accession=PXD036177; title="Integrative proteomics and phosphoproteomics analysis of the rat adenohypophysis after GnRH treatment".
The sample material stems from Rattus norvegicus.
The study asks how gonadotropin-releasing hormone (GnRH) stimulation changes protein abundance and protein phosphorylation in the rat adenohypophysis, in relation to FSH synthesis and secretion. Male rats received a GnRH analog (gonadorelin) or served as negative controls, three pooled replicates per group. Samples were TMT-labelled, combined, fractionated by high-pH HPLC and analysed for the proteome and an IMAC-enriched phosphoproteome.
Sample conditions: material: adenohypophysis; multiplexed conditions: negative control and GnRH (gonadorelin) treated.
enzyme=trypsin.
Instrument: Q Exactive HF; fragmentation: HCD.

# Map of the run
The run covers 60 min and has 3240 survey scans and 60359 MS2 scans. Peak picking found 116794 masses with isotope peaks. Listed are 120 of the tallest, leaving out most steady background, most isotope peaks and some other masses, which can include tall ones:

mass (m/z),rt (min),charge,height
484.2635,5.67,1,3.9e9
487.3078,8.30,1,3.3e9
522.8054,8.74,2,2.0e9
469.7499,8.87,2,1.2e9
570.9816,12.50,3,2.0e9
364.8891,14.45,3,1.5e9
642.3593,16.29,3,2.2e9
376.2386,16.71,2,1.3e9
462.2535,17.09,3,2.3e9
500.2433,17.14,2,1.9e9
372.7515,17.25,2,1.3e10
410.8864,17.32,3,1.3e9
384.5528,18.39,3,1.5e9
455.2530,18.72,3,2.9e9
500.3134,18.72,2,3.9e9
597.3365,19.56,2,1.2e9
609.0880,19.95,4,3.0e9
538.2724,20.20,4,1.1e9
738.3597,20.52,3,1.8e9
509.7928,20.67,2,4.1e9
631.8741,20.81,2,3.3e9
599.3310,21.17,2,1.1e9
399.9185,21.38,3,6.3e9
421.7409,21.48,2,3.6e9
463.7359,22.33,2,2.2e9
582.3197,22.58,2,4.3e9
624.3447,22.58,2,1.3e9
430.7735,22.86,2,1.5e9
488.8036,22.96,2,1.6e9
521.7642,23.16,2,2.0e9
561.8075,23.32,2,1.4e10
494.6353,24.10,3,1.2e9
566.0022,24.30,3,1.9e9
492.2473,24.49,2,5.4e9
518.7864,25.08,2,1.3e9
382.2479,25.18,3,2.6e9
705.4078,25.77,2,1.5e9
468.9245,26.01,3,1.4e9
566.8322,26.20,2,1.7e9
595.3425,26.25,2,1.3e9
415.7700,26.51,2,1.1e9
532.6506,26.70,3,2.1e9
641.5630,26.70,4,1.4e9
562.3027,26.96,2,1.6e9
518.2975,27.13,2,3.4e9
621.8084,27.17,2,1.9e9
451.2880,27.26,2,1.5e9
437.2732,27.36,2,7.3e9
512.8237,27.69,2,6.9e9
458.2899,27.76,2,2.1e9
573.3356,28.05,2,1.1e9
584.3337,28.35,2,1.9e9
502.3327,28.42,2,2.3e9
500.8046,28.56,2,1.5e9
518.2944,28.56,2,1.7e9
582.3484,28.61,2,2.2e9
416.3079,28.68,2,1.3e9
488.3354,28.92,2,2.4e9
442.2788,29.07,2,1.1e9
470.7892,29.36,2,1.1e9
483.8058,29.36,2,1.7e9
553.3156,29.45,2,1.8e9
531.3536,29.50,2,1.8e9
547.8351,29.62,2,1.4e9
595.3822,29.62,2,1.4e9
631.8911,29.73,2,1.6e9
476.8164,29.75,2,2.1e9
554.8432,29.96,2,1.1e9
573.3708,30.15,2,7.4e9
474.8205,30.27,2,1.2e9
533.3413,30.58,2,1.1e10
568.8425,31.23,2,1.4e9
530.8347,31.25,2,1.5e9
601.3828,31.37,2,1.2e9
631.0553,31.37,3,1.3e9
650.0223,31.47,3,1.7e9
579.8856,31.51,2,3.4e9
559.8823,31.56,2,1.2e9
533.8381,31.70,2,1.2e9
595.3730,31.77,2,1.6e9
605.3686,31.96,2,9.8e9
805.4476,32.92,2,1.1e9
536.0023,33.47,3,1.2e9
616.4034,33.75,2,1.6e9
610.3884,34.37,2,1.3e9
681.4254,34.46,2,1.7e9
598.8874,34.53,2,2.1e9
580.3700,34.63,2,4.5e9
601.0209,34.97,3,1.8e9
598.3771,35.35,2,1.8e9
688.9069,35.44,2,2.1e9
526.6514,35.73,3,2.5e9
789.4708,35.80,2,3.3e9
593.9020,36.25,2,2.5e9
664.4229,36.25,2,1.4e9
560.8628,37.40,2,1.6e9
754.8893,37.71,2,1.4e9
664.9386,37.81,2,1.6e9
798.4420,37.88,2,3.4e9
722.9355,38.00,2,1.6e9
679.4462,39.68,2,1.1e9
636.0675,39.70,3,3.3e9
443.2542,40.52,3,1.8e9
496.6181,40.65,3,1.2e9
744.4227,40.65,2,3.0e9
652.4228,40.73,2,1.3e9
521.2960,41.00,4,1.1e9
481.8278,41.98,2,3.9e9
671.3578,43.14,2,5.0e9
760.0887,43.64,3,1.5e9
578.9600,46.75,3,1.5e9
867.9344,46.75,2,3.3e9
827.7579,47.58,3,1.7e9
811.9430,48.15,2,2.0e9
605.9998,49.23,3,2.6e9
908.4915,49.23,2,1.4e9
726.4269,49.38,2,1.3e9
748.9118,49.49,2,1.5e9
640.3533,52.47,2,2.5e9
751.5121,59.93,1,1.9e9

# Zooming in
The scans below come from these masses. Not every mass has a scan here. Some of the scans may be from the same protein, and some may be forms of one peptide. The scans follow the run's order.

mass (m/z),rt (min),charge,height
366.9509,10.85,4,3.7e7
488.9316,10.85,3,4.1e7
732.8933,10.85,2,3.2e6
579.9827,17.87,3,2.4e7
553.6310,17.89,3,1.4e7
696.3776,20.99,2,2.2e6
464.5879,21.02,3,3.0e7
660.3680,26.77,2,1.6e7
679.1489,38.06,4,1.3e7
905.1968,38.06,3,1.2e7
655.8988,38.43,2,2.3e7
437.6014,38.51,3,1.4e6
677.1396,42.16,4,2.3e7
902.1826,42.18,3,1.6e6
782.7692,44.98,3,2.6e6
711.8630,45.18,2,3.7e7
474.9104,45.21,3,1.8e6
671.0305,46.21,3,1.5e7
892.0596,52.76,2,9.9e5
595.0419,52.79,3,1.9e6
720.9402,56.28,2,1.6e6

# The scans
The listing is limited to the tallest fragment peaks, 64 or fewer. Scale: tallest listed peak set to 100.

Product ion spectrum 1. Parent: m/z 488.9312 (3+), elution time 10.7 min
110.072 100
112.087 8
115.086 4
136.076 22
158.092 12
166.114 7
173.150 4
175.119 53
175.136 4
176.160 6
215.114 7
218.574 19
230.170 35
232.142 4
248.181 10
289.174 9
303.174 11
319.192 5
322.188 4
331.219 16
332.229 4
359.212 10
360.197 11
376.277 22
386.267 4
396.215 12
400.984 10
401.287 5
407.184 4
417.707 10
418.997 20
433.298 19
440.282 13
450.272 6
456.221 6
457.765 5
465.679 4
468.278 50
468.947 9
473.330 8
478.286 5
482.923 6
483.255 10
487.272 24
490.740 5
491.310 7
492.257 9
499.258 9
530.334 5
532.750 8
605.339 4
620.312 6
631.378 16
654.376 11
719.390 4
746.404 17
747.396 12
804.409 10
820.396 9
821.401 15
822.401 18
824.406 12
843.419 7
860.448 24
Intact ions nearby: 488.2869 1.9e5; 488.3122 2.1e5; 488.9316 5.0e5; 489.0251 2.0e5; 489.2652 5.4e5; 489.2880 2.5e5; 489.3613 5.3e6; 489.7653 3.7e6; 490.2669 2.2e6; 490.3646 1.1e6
Rank 1: (+229.16)-THHNDTELIR (confident, 99%)
Explained peaks:
* 110.072 = imm. H
* 112.087 = imm. R-NH3
* 158.092 = y1-NH3+
* 175.119 = y1+
* 230.170 = tag ion
* 303.174 = b3++
* 331.219 = b1+
* 360.197 = b4++
* 401.287 = y3+
* 417.707 = b5++
* 440.282 = a2+
* 450.272 = b2-H2O+
* 468.278 = b2+
* 482.923 = precursor-H2O+++
* 483.255 = precursor-NH3+++
* 490.740 = y8-NH3++
* 499.258 = y8++
* 530.334 = y4+
* 532.750 = b7++
* 605.339 = b3+
* 631.378 = y5+
* 746.404 = y6+
* 843.419 = y7-NH3+
* 860.448 = y7+

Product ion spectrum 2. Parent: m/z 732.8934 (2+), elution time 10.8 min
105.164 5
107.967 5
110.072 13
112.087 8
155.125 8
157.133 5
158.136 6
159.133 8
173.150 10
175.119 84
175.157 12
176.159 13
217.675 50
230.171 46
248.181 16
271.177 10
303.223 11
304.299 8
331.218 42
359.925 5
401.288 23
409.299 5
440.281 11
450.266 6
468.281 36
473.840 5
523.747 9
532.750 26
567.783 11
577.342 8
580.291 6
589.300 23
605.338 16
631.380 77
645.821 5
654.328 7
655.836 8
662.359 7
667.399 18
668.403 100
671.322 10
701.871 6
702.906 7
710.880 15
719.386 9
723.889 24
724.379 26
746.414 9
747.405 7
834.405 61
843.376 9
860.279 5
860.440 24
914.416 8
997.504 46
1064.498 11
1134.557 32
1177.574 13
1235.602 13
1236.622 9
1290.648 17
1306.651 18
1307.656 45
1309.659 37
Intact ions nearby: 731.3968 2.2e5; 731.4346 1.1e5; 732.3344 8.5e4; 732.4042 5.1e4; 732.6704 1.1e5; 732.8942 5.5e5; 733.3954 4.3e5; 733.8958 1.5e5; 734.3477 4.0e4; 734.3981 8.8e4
The same neutral mass as scan 1, at another charge and at about the same time. The peaks in common include scan 1's b2+, b3+, b7++, y1+, y3+, y5+, y6+ and y7+.
Rank 1: (+229.16)-THHNDTELIR (confident, 99%)
Explained peaks:
* 110.072 = imm. H
* 112.087 = imm. R-NH3
* 175.119 = y1+
* 230.171 = tag ion
* 271.177 = y2-NH3+
* 303.223 = a1+
* 331.218 = b1+
* 401.288 = y3+
* 440.281 = a2+
* 450.266 = b2-H2O+
* 468.281 = b2+
* 523.747 = b7-H2O++
* 532.750 = b7++
* 567.783 = y9++
* 577.342 = a3+
* 580.291 = b8-H2O++
* 589.300 = b8++
* 605.338 = b3+
* 631.380 = y5+
* 719.386 = b4+
* 723.889 = precursor-H2O++
* 724.379 = precursor-NH3++
* 746.414 = y6+
* 834.405 = b5+
* 860.440 = y7+
* 997.504 = y8+
* 1064.498 = b7+
* 1134.557 = y9+
* 1177.574 = b8+
* 1290.648 = b9+

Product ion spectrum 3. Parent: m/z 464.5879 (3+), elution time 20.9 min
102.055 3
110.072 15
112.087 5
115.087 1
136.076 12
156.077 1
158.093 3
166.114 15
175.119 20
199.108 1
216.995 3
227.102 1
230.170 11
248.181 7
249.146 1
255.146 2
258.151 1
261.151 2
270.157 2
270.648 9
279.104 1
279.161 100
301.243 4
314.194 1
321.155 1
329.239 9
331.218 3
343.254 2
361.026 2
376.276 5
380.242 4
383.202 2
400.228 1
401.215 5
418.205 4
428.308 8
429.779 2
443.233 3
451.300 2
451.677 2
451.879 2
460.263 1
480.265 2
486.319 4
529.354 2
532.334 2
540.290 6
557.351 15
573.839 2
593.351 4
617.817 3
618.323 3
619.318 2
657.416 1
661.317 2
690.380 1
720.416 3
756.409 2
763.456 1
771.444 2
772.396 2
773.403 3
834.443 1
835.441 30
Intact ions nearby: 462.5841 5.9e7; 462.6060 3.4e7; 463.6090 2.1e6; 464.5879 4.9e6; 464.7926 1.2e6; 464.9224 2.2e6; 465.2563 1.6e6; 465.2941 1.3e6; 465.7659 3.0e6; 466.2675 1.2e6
Rank 1: (+229.16)-VVEYDPERR (confident, 99%)
Explained peaks:
* 102.055 = imm. E
* 112.087 = imm. R-NH3
* 136.076 = imm. Y
* 158.093 = y1-NH3+
* 166.114 = y2++
* 175.119 = y1+
* 199.108 = internal PE-CO
* 227.102 = internal PE
* 230.170 = tag ion
* 270.157 = y4-H2O++
* 270.648 = y4-NH3++
* 279.161 = y4++
* 301.243 = a1+
* 314.194 = y2-NH3+
* 329.239 = b1+
* 331.218 = y2+
* 383.202 = internal PER
* 418.205 = y6++
* 428.308 = b2+
* 443.233 = y3-NH3+
* 460.263 = y3+
* 529.354 = a3+
* 540.290 = y4-NH3+
* 557.351 = b3+
* 720.416 = b4+
* 835.441 = b5+

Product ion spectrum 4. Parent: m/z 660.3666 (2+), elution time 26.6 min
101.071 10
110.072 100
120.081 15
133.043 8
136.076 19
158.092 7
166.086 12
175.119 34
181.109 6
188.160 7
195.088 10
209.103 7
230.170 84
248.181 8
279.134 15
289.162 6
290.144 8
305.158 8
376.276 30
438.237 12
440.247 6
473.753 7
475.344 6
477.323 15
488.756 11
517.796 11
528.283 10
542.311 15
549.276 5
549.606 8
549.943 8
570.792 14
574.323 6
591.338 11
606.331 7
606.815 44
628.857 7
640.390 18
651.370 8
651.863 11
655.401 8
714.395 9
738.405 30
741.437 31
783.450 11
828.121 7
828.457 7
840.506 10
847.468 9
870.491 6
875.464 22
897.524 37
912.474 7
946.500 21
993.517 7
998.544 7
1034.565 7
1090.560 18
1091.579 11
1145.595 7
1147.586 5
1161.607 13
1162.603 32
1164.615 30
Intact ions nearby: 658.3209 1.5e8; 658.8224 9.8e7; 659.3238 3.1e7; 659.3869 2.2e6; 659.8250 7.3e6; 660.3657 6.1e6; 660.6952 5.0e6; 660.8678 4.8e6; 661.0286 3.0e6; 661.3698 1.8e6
Rank 1: (+229.16)-PSQLQSQFR (probable, 90%)
Explained peaks:
* 101.071 = imm. Q
* 120.081 = imm. F
* 158.092 = y1-NH3+
* 175.119 = y1+
* 230.170 = tag ion
* 305.158 = y2-NH3+
* 542.311 = b3+
* 651.370 = precursor-H2O++
* 651.863 = precursor-NH3++
* 655.401 = b4+
* 783.450 = b5+
* 870.491 = b6+
* 993.517 = y8+
* 998.544 = b7+
* 1145.595 = b8+

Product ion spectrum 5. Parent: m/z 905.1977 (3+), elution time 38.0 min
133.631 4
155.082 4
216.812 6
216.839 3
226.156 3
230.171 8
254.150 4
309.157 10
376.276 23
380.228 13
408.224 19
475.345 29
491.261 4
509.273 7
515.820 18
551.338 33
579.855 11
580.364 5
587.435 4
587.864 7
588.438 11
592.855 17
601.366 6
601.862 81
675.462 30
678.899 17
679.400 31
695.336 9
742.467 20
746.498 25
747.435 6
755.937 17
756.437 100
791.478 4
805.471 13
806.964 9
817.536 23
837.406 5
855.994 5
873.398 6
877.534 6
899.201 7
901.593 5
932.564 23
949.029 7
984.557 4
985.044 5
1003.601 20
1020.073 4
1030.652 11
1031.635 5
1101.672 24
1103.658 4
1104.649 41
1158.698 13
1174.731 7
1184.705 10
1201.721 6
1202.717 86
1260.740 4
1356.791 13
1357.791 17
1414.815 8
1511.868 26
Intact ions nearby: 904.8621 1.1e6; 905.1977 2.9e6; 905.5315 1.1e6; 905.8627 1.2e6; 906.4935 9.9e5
Rank 1: (+229.16)-K(+229.16)ATAAEATPGPGVTADAASIVK(+229.16) (confident, 99%)
Explained peaks:
* 155.082 = internal PG
* 230.171 = tag ion
* 254.150 = internal PGV
* 309.157 = internal PGPG
* 376.276 = y1+
* 408.224 = internal PGPGV
* 475.345 = y2+
* 509.273 = internal PGPGVT
* 515.820 = b6++
* 551.338 = b7++
* 587.435 = b1+
* 592.855 = b8-H2O++
* 601.862 = b8++
* 675.462 = y4+
* 678.899 = b10++
* 679.400 = y12++
* 746.498 = y5+
* 755.937 = b12++
* 756.437 = y14++
* 805.471 = b13++
* 806.964 = y15++
* 817.536 = y6+
* 855.994 = b14++
* 899.201 = precursor-H2O+++
* 901.593 = b5+
* 932.564 = y7+
* 949.029 = b16++
* 1003.601 = y8+
* 1020.073 = b18++
* 1101.672 = b7+
* 1104.649 = y9+
* 1184.705 = b8-H2O+
* 1202.717 = b8+
* 1260.740 = y11+
* 1356.791 = b10+
* 1357.791 = y12+
* 1414.815 = y13+
* 1511.868 = y14+

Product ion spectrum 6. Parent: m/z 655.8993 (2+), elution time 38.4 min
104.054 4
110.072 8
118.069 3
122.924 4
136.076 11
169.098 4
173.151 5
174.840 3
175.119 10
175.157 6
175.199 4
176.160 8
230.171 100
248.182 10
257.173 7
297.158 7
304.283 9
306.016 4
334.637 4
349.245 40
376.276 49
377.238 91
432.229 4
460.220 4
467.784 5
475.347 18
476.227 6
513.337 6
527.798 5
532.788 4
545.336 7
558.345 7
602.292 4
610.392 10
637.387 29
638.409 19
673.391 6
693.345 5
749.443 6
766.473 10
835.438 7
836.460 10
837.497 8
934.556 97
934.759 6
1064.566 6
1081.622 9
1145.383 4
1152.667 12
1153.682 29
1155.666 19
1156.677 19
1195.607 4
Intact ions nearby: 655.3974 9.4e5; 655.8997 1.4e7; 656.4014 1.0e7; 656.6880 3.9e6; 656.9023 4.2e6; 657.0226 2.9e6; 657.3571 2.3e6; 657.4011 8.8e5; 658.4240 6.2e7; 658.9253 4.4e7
Rank 1: (+229.16)-FPAQYVK(+229.16) (confident, 99%)
Explained peaks:
* 136.076 = imm. Y
* 169.098 = internal PA
* 230.171 = tag ion
* 297.158 = internal PAQ
* 349.245 = a1+
* 376.276 = y1+
* 377.238 = b1+
* 460.220 = internal PAQY
* 467.784 = y6++
* 475.347 = y2+
* 545.336 = b3+
* 638.409 = y3+
* 673.391 = b4+
* 749.443 = y4-NH3+
* 766.473 = y4+
* 836.460 = b5+
* 837.497 = y5+
* 934.556 = y6+

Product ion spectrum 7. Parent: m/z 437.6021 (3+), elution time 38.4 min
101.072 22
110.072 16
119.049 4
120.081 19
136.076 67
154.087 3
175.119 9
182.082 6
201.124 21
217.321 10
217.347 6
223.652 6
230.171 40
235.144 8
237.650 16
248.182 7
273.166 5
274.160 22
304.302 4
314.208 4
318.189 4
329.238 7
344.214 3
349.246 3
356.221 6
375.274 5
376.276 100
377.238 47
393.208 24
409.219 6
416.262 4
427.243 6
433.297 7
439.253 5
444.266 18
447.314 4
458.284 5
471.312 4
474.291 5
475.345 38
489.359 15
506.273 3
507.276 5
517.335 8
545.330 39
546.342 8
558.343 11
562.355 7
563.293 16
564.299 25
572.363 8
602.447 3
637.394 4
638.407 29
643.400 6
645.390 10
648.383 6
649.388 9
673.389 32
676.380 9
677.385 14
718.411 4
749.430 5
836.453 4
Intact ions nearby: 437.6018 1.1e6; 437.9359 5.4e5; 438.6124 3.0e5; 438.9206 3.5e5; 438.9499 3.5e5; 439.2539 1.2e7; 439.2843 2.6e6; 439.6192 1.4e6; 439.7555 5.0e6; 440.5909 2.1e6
Same neutral mass as scan 6, in a different charge state and at about the same time. Shared peaks include scan 6's b1+, b3+, b4+, b5+, y1+, y2+ and y3+.
Rank 1: (+229.16)-FPAQYVK(+229.16) (confident, 99%)
Explained peaks:
* 101.072 = imm. Q
* 120.081 = imm. F
* 136.076 = imm. Y
* 230.171 = tag ion
* 349.246 = a1+
* 376.276 = y1+
* 377.238 = b1+
* 474.291 = b2+
* 475.345 = y2+
* 517.335 = a3+
* 545.330 = b3+
* 638.407 = y3+
* 645.390 = a4+
* 673.389 = b4+
* 836.453 = b5+

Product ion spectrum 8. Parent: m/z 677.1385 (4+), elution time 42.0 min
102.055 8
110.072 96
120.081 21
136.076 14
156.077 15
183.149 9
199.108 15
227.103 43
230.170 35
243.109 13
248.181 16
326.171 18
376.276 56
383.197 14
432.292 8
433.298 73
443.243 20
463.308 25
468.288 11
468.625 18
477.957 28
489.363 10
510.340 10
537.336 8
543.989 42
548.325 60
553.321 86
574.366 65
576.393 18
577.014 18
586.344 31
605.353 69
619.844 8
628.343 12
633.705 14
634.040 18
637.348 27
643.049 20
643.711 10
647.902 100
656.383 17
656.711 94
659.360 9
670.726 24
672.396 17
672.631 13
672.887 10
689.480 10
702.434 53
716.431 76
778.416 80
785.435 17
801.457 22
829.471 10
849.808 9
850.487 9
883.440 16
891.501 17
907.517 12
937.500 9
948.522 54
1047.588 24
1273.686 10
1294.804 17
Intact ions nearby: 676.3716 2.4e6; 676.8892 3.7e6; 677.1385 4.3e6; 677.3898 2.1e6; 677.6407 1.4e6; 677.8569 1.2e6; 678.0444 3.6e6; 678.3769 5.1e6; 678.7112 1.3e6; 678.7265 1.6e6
Rank 1: (+229.16)-K(+229.16)LYGVQFHPEVGLTEN(+0.98)GK(+229.16) picked at isotope +1 (probable, 90%)
Explained peaks:
* 102.055 = imm. E
* 110.072 = imm. H
* 120.081 = imm. F
* 136.076 = imm. Y
* 199.108 = internal PE-CO
* 227.103 = internal PE
* 230.170 = tag ion
* 326.171 = internal PEV
* 376.276 = y1+
* 383.197 = internal PEVG
* 432.292 = b3++
* 433.298 = y2+
* 477.957 = b8+++
* 510.340 = b5++
* 548.325 = y3+
* 553.321 = b10+++
* 574.366 = b6++
* 586.344 = b11+++
* 605.353 = b12+++
* 628.343 = y10-H2O++
* 637.348 = y10++
* 643.049 = b13+++
* 647.902 = b7++
* 659.360 = y4-H2O+
* 672.631 = precursor-NH3++++
* 672.887 = precursor-NH3++++ iso1
* 716.431 = b8++
* 778.416 = y5+
* 829.471 = b10++
* 891.501 = y6+
* 907.517 = b12++
* 948.522 = y7+
* 1047.588 = y8+
* 1273.686 = y10+
* 1294.804 = b7+

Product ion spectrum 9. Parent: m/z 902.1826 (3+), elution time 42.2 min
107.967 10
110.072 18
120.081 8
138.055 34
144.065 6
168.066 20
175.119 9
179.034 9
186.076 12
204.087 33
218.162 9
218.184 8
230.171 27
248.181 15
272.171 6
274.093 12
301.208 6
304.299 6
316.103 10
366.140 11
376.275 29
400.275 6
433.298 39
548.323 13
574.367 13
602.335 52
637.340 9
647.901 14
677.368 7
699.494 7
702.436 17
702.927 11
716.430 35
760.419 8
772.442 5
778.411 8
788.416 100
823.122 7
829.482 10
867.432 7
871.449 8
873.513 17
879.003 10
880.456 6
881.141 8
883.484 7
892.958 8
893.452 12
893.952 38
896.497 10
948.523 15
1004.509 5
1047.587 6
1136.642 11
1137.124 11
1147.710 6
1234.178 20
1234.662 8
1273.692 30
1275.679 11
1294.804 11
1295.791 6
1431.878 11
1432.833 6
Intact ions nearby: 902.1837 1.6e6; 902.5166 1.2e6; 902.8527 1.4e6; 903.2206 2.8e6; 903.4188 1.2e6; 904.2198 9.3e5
Rank 1: (+229.16)-K(+229.16)LYGVQFHPEVGLTEN(+0.98)GK(+229.16) (confident, 99%)
Explained peaks:
* 110.072 = imm. H
* 120.081 = imm. F
* 230.171 = tag ion
* 376.275 = y1+
* 433.298 = y2+
* 548.323 = y3+
* 574.367 = b6++
* 637.340 = y10++
* 647.901 = b7++
* 677.368 = y4+
* 716.430 = b8++
* 778.411 = y5+
* 829.482 = b10++
* 879.003 = b11++
* 892.958 = y14++
* 893.452 = y14++ iso1
* 896.497 = precursor-NH3+++
* 948.523 = y7+
* 1047.587 = y8+
* 1136.642 = b16++
* 1147.710 = b6+
* 1273.692 = y10+
* 1294.804 = b7+
* 1431.878 = b8+

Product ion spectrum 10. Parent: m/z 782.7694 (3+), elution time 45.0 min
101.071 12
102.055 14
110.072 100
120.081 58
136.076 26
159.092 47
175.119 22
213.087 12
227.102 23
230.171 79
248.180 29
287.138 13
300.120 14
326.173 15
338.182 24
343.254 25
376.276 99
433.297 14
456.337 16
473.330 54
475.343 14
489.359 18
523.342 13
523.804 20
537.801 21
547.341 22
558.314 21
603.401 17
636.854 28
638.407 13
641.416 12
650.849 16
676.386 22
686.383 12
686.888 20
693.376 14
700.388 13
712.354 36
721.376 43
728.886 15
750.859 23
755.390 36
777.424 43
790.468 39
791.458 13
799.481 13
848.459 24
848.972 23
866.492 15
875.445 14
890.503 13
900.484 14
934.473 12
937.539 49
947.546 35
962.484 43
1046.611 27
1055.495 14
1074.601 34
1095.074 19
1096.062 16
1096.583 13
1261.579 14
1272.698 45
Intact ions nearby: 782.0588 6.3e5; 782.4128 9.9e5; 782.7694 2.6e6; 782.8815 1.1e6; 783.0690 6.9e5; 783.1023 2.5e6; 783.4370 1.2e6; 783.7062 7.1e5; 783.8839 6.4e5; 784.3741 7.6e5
Rank 1: (+229.16)-LYGVQFHPEVGLTENGK(+229.16) (confident, 99%)
Explained peaks:
* 101.071 = imm. Q
* 102.055 = imm. E
* 110.072 = imm. H
* 120.081 = imm. F
* 136.076 = imm. Y
* 227.102 = internal PE
* 230.171 = tag ion
* 326.173 = internal PEV
* 343.254 = b1+
* 376.276 = y1+
* 433.297 = y2+
* 523.804 = y8++
* 537.801 = b7++
* 547.341 = y3+
* 636.854 = y10++
* 650.849 = b9++
* 676.386 = y4+
* 700.388 = b10++
* 728.886 = b11++
* 777.424 = y5+
* 790.468 = b5+
* 890.503 = y6+
* 900.484 = b14++
* 937.539 = b6+
* 947.546 = y7+
* 1046.611 = y8+
* 1074.601 = b7+
* 1272.698 = y10+

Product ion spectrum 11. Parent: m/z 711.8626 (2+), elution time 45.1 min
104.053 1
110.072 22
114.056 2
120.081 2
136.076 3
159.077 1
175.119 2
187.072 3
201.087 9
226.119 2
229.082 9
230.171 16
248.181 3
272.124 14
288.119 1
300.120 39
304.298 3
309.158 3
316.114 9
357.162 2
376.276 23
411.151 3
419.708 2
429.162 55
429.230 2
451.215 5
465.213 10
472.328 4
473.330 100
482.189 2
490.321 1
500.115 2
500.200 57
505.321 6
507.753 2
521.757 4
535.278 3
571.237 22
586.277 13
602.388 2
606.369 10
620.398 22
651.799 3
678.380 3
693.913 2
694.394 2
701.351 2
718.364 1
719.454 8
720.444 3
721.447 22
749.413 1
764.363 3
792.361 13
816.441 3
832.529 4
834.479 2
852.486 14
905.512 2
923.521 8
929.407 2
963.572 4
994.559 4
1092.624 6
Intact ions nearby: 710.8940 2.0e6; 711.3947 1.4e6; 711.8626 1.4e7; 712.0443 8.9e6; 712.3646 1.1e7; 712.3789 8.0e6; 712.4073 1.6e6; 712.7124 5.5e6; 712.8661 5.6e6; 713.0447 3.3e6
Rank 1: (+42.01)-ADAEAAMTFPK(+229.16) (confident, 99%)
Explained peaks:
* 104.053 = imm. M
* 114.056 = b1+
* 120.081 = imm. F
* 159.077 = internal DA-CO
* 187.072 = internal DA
* 201.087 = a2+
* 229.082 = b2+
* 230.171 = tag ion
* 272.124 = a3+
* 300.120 = b3+
* 316.114 = internal DAE
* 376.276 = y1+
* 411.151 = b4-H2O+
* 429.162 = b4+
* 473.330 = y2+
* 482.189 = b5-H2O+
* 500.200 = b5+
* 571.237 = b6+
* 602.388 = y3-H2O+
* 620.398 = y3+
* 721.447 = y4+
* 834.479 = y5-H2O+
* 852.486 = y5+
* 905.512 = y6-H2O+
* 923.521 = y6+
* 994.559 = y7+

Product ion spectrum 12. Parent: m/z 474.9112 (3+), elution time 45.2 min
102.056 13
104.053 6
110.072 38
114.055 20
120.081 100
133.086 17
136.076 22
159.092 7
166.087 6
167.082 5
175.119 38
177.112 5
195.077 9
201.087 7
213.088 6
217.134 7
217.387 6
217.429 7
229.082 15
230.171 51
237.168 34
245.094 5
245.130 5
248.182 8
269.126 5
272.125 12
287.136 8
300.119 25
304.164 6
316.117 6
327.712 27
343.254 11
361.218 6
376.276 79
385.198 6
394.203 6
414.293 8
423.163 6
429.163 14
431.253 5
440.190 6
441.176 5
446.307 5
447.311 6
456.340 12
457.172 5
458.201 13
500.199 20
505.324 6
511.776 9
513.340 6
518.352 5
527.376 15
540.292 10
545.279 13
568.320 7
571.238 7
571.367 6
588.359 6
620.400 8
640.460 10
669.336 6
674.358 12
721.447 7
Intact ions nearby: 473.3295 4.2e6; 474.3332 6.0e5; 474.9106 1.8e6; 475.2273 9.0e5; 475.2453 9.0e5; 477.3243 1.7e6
The same neutral mass as scan 11, in a different charge state and at about the same time. The peaks in common include that scan's b2+, b3+, b4+, b5+, b6+, y1+, y3+ and y4+.
Rank 1: (+42.01)-ADAEAAMTFPK(+229.16) (confident, 99%)
Explained peaks:
* 102.056 = imm. E
* 104.053 = imm. M
* 114.055 = b1+
* 120.081 = imm. F
* 201.087 = a2+
* 217.134 = internal FP-CO
* 229.082 = b2+
* 230.171 = tag ion
* 237.168 = y2++
* 245.130 = internal FP
* 272.125 = a3+
* 300.119 = b3+
* 316.117 = internal DAE
* 376.276 = y1+
* 429.163 = b4+
* 500.199 = b5+
* 571.238 = b6+
* 620.400 = y3+
* 721.447 = y4+
Further peaks fit a co-eluting peptide: (+229.16)-AILLLEHVER [z=3] - y1+ 175.119, y2+ 304.164, b2+ 414.293, b3+ 527.376, y4+ 540.292, b4+ 640.460, y5+ 669.336

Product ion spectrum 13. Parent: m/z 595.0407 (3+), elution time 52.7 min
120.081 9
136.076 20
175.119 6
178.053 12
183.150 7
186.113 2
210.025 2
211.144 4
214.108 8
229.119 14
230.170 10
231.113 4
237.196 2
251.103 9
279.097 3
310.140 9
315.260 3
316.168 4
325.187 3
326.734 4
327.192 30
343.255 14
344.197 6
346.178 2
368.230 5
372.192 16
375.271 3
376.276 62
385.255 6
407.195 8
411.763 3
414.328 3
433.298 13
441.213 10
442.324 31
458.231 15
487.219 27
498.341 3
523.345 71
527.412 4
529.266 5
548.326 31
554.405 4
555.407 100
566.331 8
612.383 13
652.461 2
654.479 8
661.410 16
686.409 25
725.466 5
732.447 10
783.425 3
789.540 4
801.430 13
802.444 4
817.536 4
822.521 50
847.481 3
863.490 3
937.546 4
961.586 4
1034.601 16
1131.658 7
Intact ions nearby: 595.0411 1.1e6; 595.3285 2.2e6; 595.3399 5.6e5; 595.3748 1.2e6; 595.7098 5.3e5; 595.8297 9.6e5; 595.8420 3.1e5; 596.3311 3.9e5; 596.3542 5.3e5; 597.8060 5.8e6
Rank 1: (+229.16)-LVLPPPDPLNLPLR (confident, 99%)
Explained peaks:
* 175.119 = y1+
* 230.170 = tag ion
* 310.140 = internal PPD
* 315.260 = a1+
* 325.187 = internal PLN
* 343.255 = b1+
* 368.230 = y3-NH3+
* 385.255 = y3+
* 407.195 = internal PPPD
* 411.763 = y7++
* 414.328 = a2+
* 442.324 = b2+
* 498.341 = y4+
* 527.412 = a3+
* 555.407 = b3+
* 566.331 = y10++
* 612.383 = y5+
* 652.461 = b4+
* 725.466 = y6+
* 822.521 = y7+
* 937.546 = y8+
* 961.586 = b7+
* 1034.601 = y9+
* 1131.658 = y10+

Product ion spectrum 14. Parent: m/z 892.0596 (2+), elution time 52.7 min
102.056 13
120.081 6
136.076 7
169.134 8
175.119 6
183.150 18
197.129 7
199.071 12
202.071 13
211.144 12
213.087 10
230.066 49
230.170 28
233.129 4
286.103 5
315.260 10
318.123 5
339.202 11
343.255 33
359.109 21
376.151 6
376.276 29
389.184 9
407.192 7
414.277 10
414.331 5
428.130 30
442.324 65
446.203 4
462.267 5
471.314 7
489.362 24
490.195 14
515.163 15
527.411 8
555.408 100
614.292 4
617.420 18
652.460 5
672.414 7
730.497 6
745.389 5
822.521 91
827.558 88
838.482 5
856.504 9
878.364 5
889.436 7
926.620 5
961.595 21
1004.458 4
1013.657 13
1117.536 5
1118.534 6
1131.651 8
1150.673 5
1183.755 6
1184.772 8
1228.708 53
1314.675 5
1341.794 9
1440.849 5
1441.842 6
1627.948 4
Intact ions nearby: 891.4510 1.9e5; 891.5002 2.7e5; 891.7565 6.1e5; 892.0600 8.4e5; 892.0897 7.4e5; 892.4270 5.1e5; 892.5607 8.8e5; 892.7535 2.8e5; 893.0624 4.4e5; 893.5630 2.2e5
Same neutral mass as scan 13, in a different charge state and at about the same time. Recurring here: that scan's b1+, b2+, b3+, b4+, b7+, y1+, y7+ and y10+.
Rank 1: (+229.16)-LVLPPPDPLNLPLR (probable, 90%)
Explained peaks:
* 175.119 = y1+
* 183.150 = internal LP-CO
* 211.144 = internal LP
* 213.087 = internal PD
* 230.170 = tag ion
* 315.260 = a1+
* 343.255 = b1+
* 407.192 = internal PPPD
* 414.331 = a2+
* 442.324 = b2+
* 527.411 = a3+
* 555.408 = b3+
* 652.460 = b4+
* 822.521 = y7+
* 961.595 = b7+
* 1131.651 = y10+
* 1228.708 = y11+
* 1341.794 = y12+
* 1440.849 = y13+
* 1441.842 = y13+ iso1

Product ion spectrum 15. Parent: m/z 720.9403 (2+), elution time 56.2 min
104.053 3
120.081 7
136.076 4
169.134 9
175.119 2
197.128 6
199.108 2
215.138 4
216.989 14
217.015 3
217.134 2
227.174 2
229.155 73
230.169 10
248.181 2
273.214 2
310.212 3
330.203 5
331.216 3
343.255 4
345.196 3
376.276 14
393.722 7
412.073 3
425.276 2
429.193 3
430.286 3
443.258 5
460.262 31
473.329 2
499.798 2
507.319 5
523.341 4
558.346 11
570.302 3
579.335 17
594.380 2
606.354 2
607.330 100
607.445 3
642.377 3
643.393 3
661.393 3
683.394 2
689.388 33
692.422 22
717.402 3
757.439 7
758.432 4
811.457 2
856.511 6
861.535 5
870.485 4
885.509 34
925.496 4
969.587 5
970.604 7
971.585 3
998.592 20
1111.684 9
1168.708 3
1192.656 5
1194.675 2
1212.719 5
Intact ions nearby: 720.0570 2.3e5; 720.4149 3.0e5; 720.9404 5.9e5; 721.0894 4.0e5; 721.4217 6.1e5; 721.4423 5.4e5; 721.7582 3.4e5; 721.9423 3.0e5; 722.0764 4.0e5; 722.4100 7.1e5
Rank 1: (+229.16)-ISQMPVILTPL (confident, 99%)
Explained peaks:
* 104.053 = imm. M
* 229.155 = y2+
* 230.169 = tag ion
* 310.212 = internal PVI
* 330.203 = y3+
* 343.255 = b1+
* 425.276 = y4-H2O+
* 430.286 = b2+
* 558.346 = b3+
* 661.393 = a4+
* 689.388 = b4+
* 885.509 = b6+
* 970.604 = a7+
* 998.592 = b7+
* 1111.684 = b8+
* 1212.719 = b9+

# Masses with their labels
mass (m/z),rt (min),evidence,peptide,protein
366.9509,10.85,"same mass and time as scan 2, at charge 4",(+229.16)-THHNDTELIR,Gmps
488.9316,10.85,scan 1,(+229.16)-THHNDTELIR,Gmps
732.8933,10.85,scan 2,(+229.16)-THHNDTELIR,Gmps
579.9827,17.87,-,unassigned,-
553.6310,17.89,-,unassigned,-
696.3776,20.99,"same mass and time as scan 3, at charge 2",(+229.16)-VVEYDPERR,Dkc1
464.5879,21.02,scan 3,(+229.16)-VVEYDPERR,Dkc1
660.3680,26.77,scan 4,(+229.16)-PSQLQSQFR,Skic2
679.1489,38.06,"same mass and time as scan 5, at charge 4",(+229.16)-K(+229.16)ATAAEATPGPGVTADAASIVK(+229.16),Dkc1
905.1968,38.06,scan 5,(+229.16)-K(+229.16)ATAAEATPGPGVTADAASIVK(+229.16),Dkc1
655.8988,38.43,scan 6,(+229.16)-FPAQYVK(+229.16),Skic2
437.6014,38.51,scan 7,(+229.16)-FPAQYVK(+229.16),Skic2
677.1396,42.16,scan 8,(+229.16)-K(+229.16)LYGVQFHPEVGLTEN(+0.98)GK(+229.16) picked at isotope +1,Gmps
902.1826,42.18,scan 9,(+229.16)-K(+229.16)LYGVQFHPEVGLTEN(+0.98)GK(+229.16),Gmps
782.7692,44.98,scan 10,(+229.16)-LYGVQFHPEVGLTENGK(+229.16),Gmps
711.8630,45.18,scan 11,(+42.01)-ADAEAAMTFPK(+229.16),Dkc1
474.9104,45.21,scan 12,(+42.01)-ADAEAAMTFPK(+229.16),Dkc1
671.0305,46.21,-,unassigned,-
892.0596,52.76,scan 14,(+229.16)-LVLPPPDPLNLPLR,Skic2
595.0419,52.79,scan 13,(+229.16)-LVLPPPDPLNLPLR,Skic2
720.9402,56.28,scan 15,(+229.16)-ISQMPVILTPL,Gmps

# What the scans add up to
- Scans 1, 2, 8, 9, 10 and 15: 4 peptides of GMP synthase [glutamine-hydrolyzing] (Gmps, Q4V7C6). These scans cover residues 183-200, 390-399 and 608-618 of its 693 residues.
- Scans 3, 5, 11 and 12: 3 peptides of H/ACA ribonucleoprotein complex subunit DKC1 (Dkc1, P40615). These scans cover residues 2-12, 205-213 and 426-447 of its 509 residues.
- Scans 4, 6, 7, 13 and 14: 3 peptides of SKI2 subunit of superkiller complex (Skic2, A0ABK0KVJ4). These scans cover residues 7-20, 734-742 and 1018-1024 of its 1244 residues.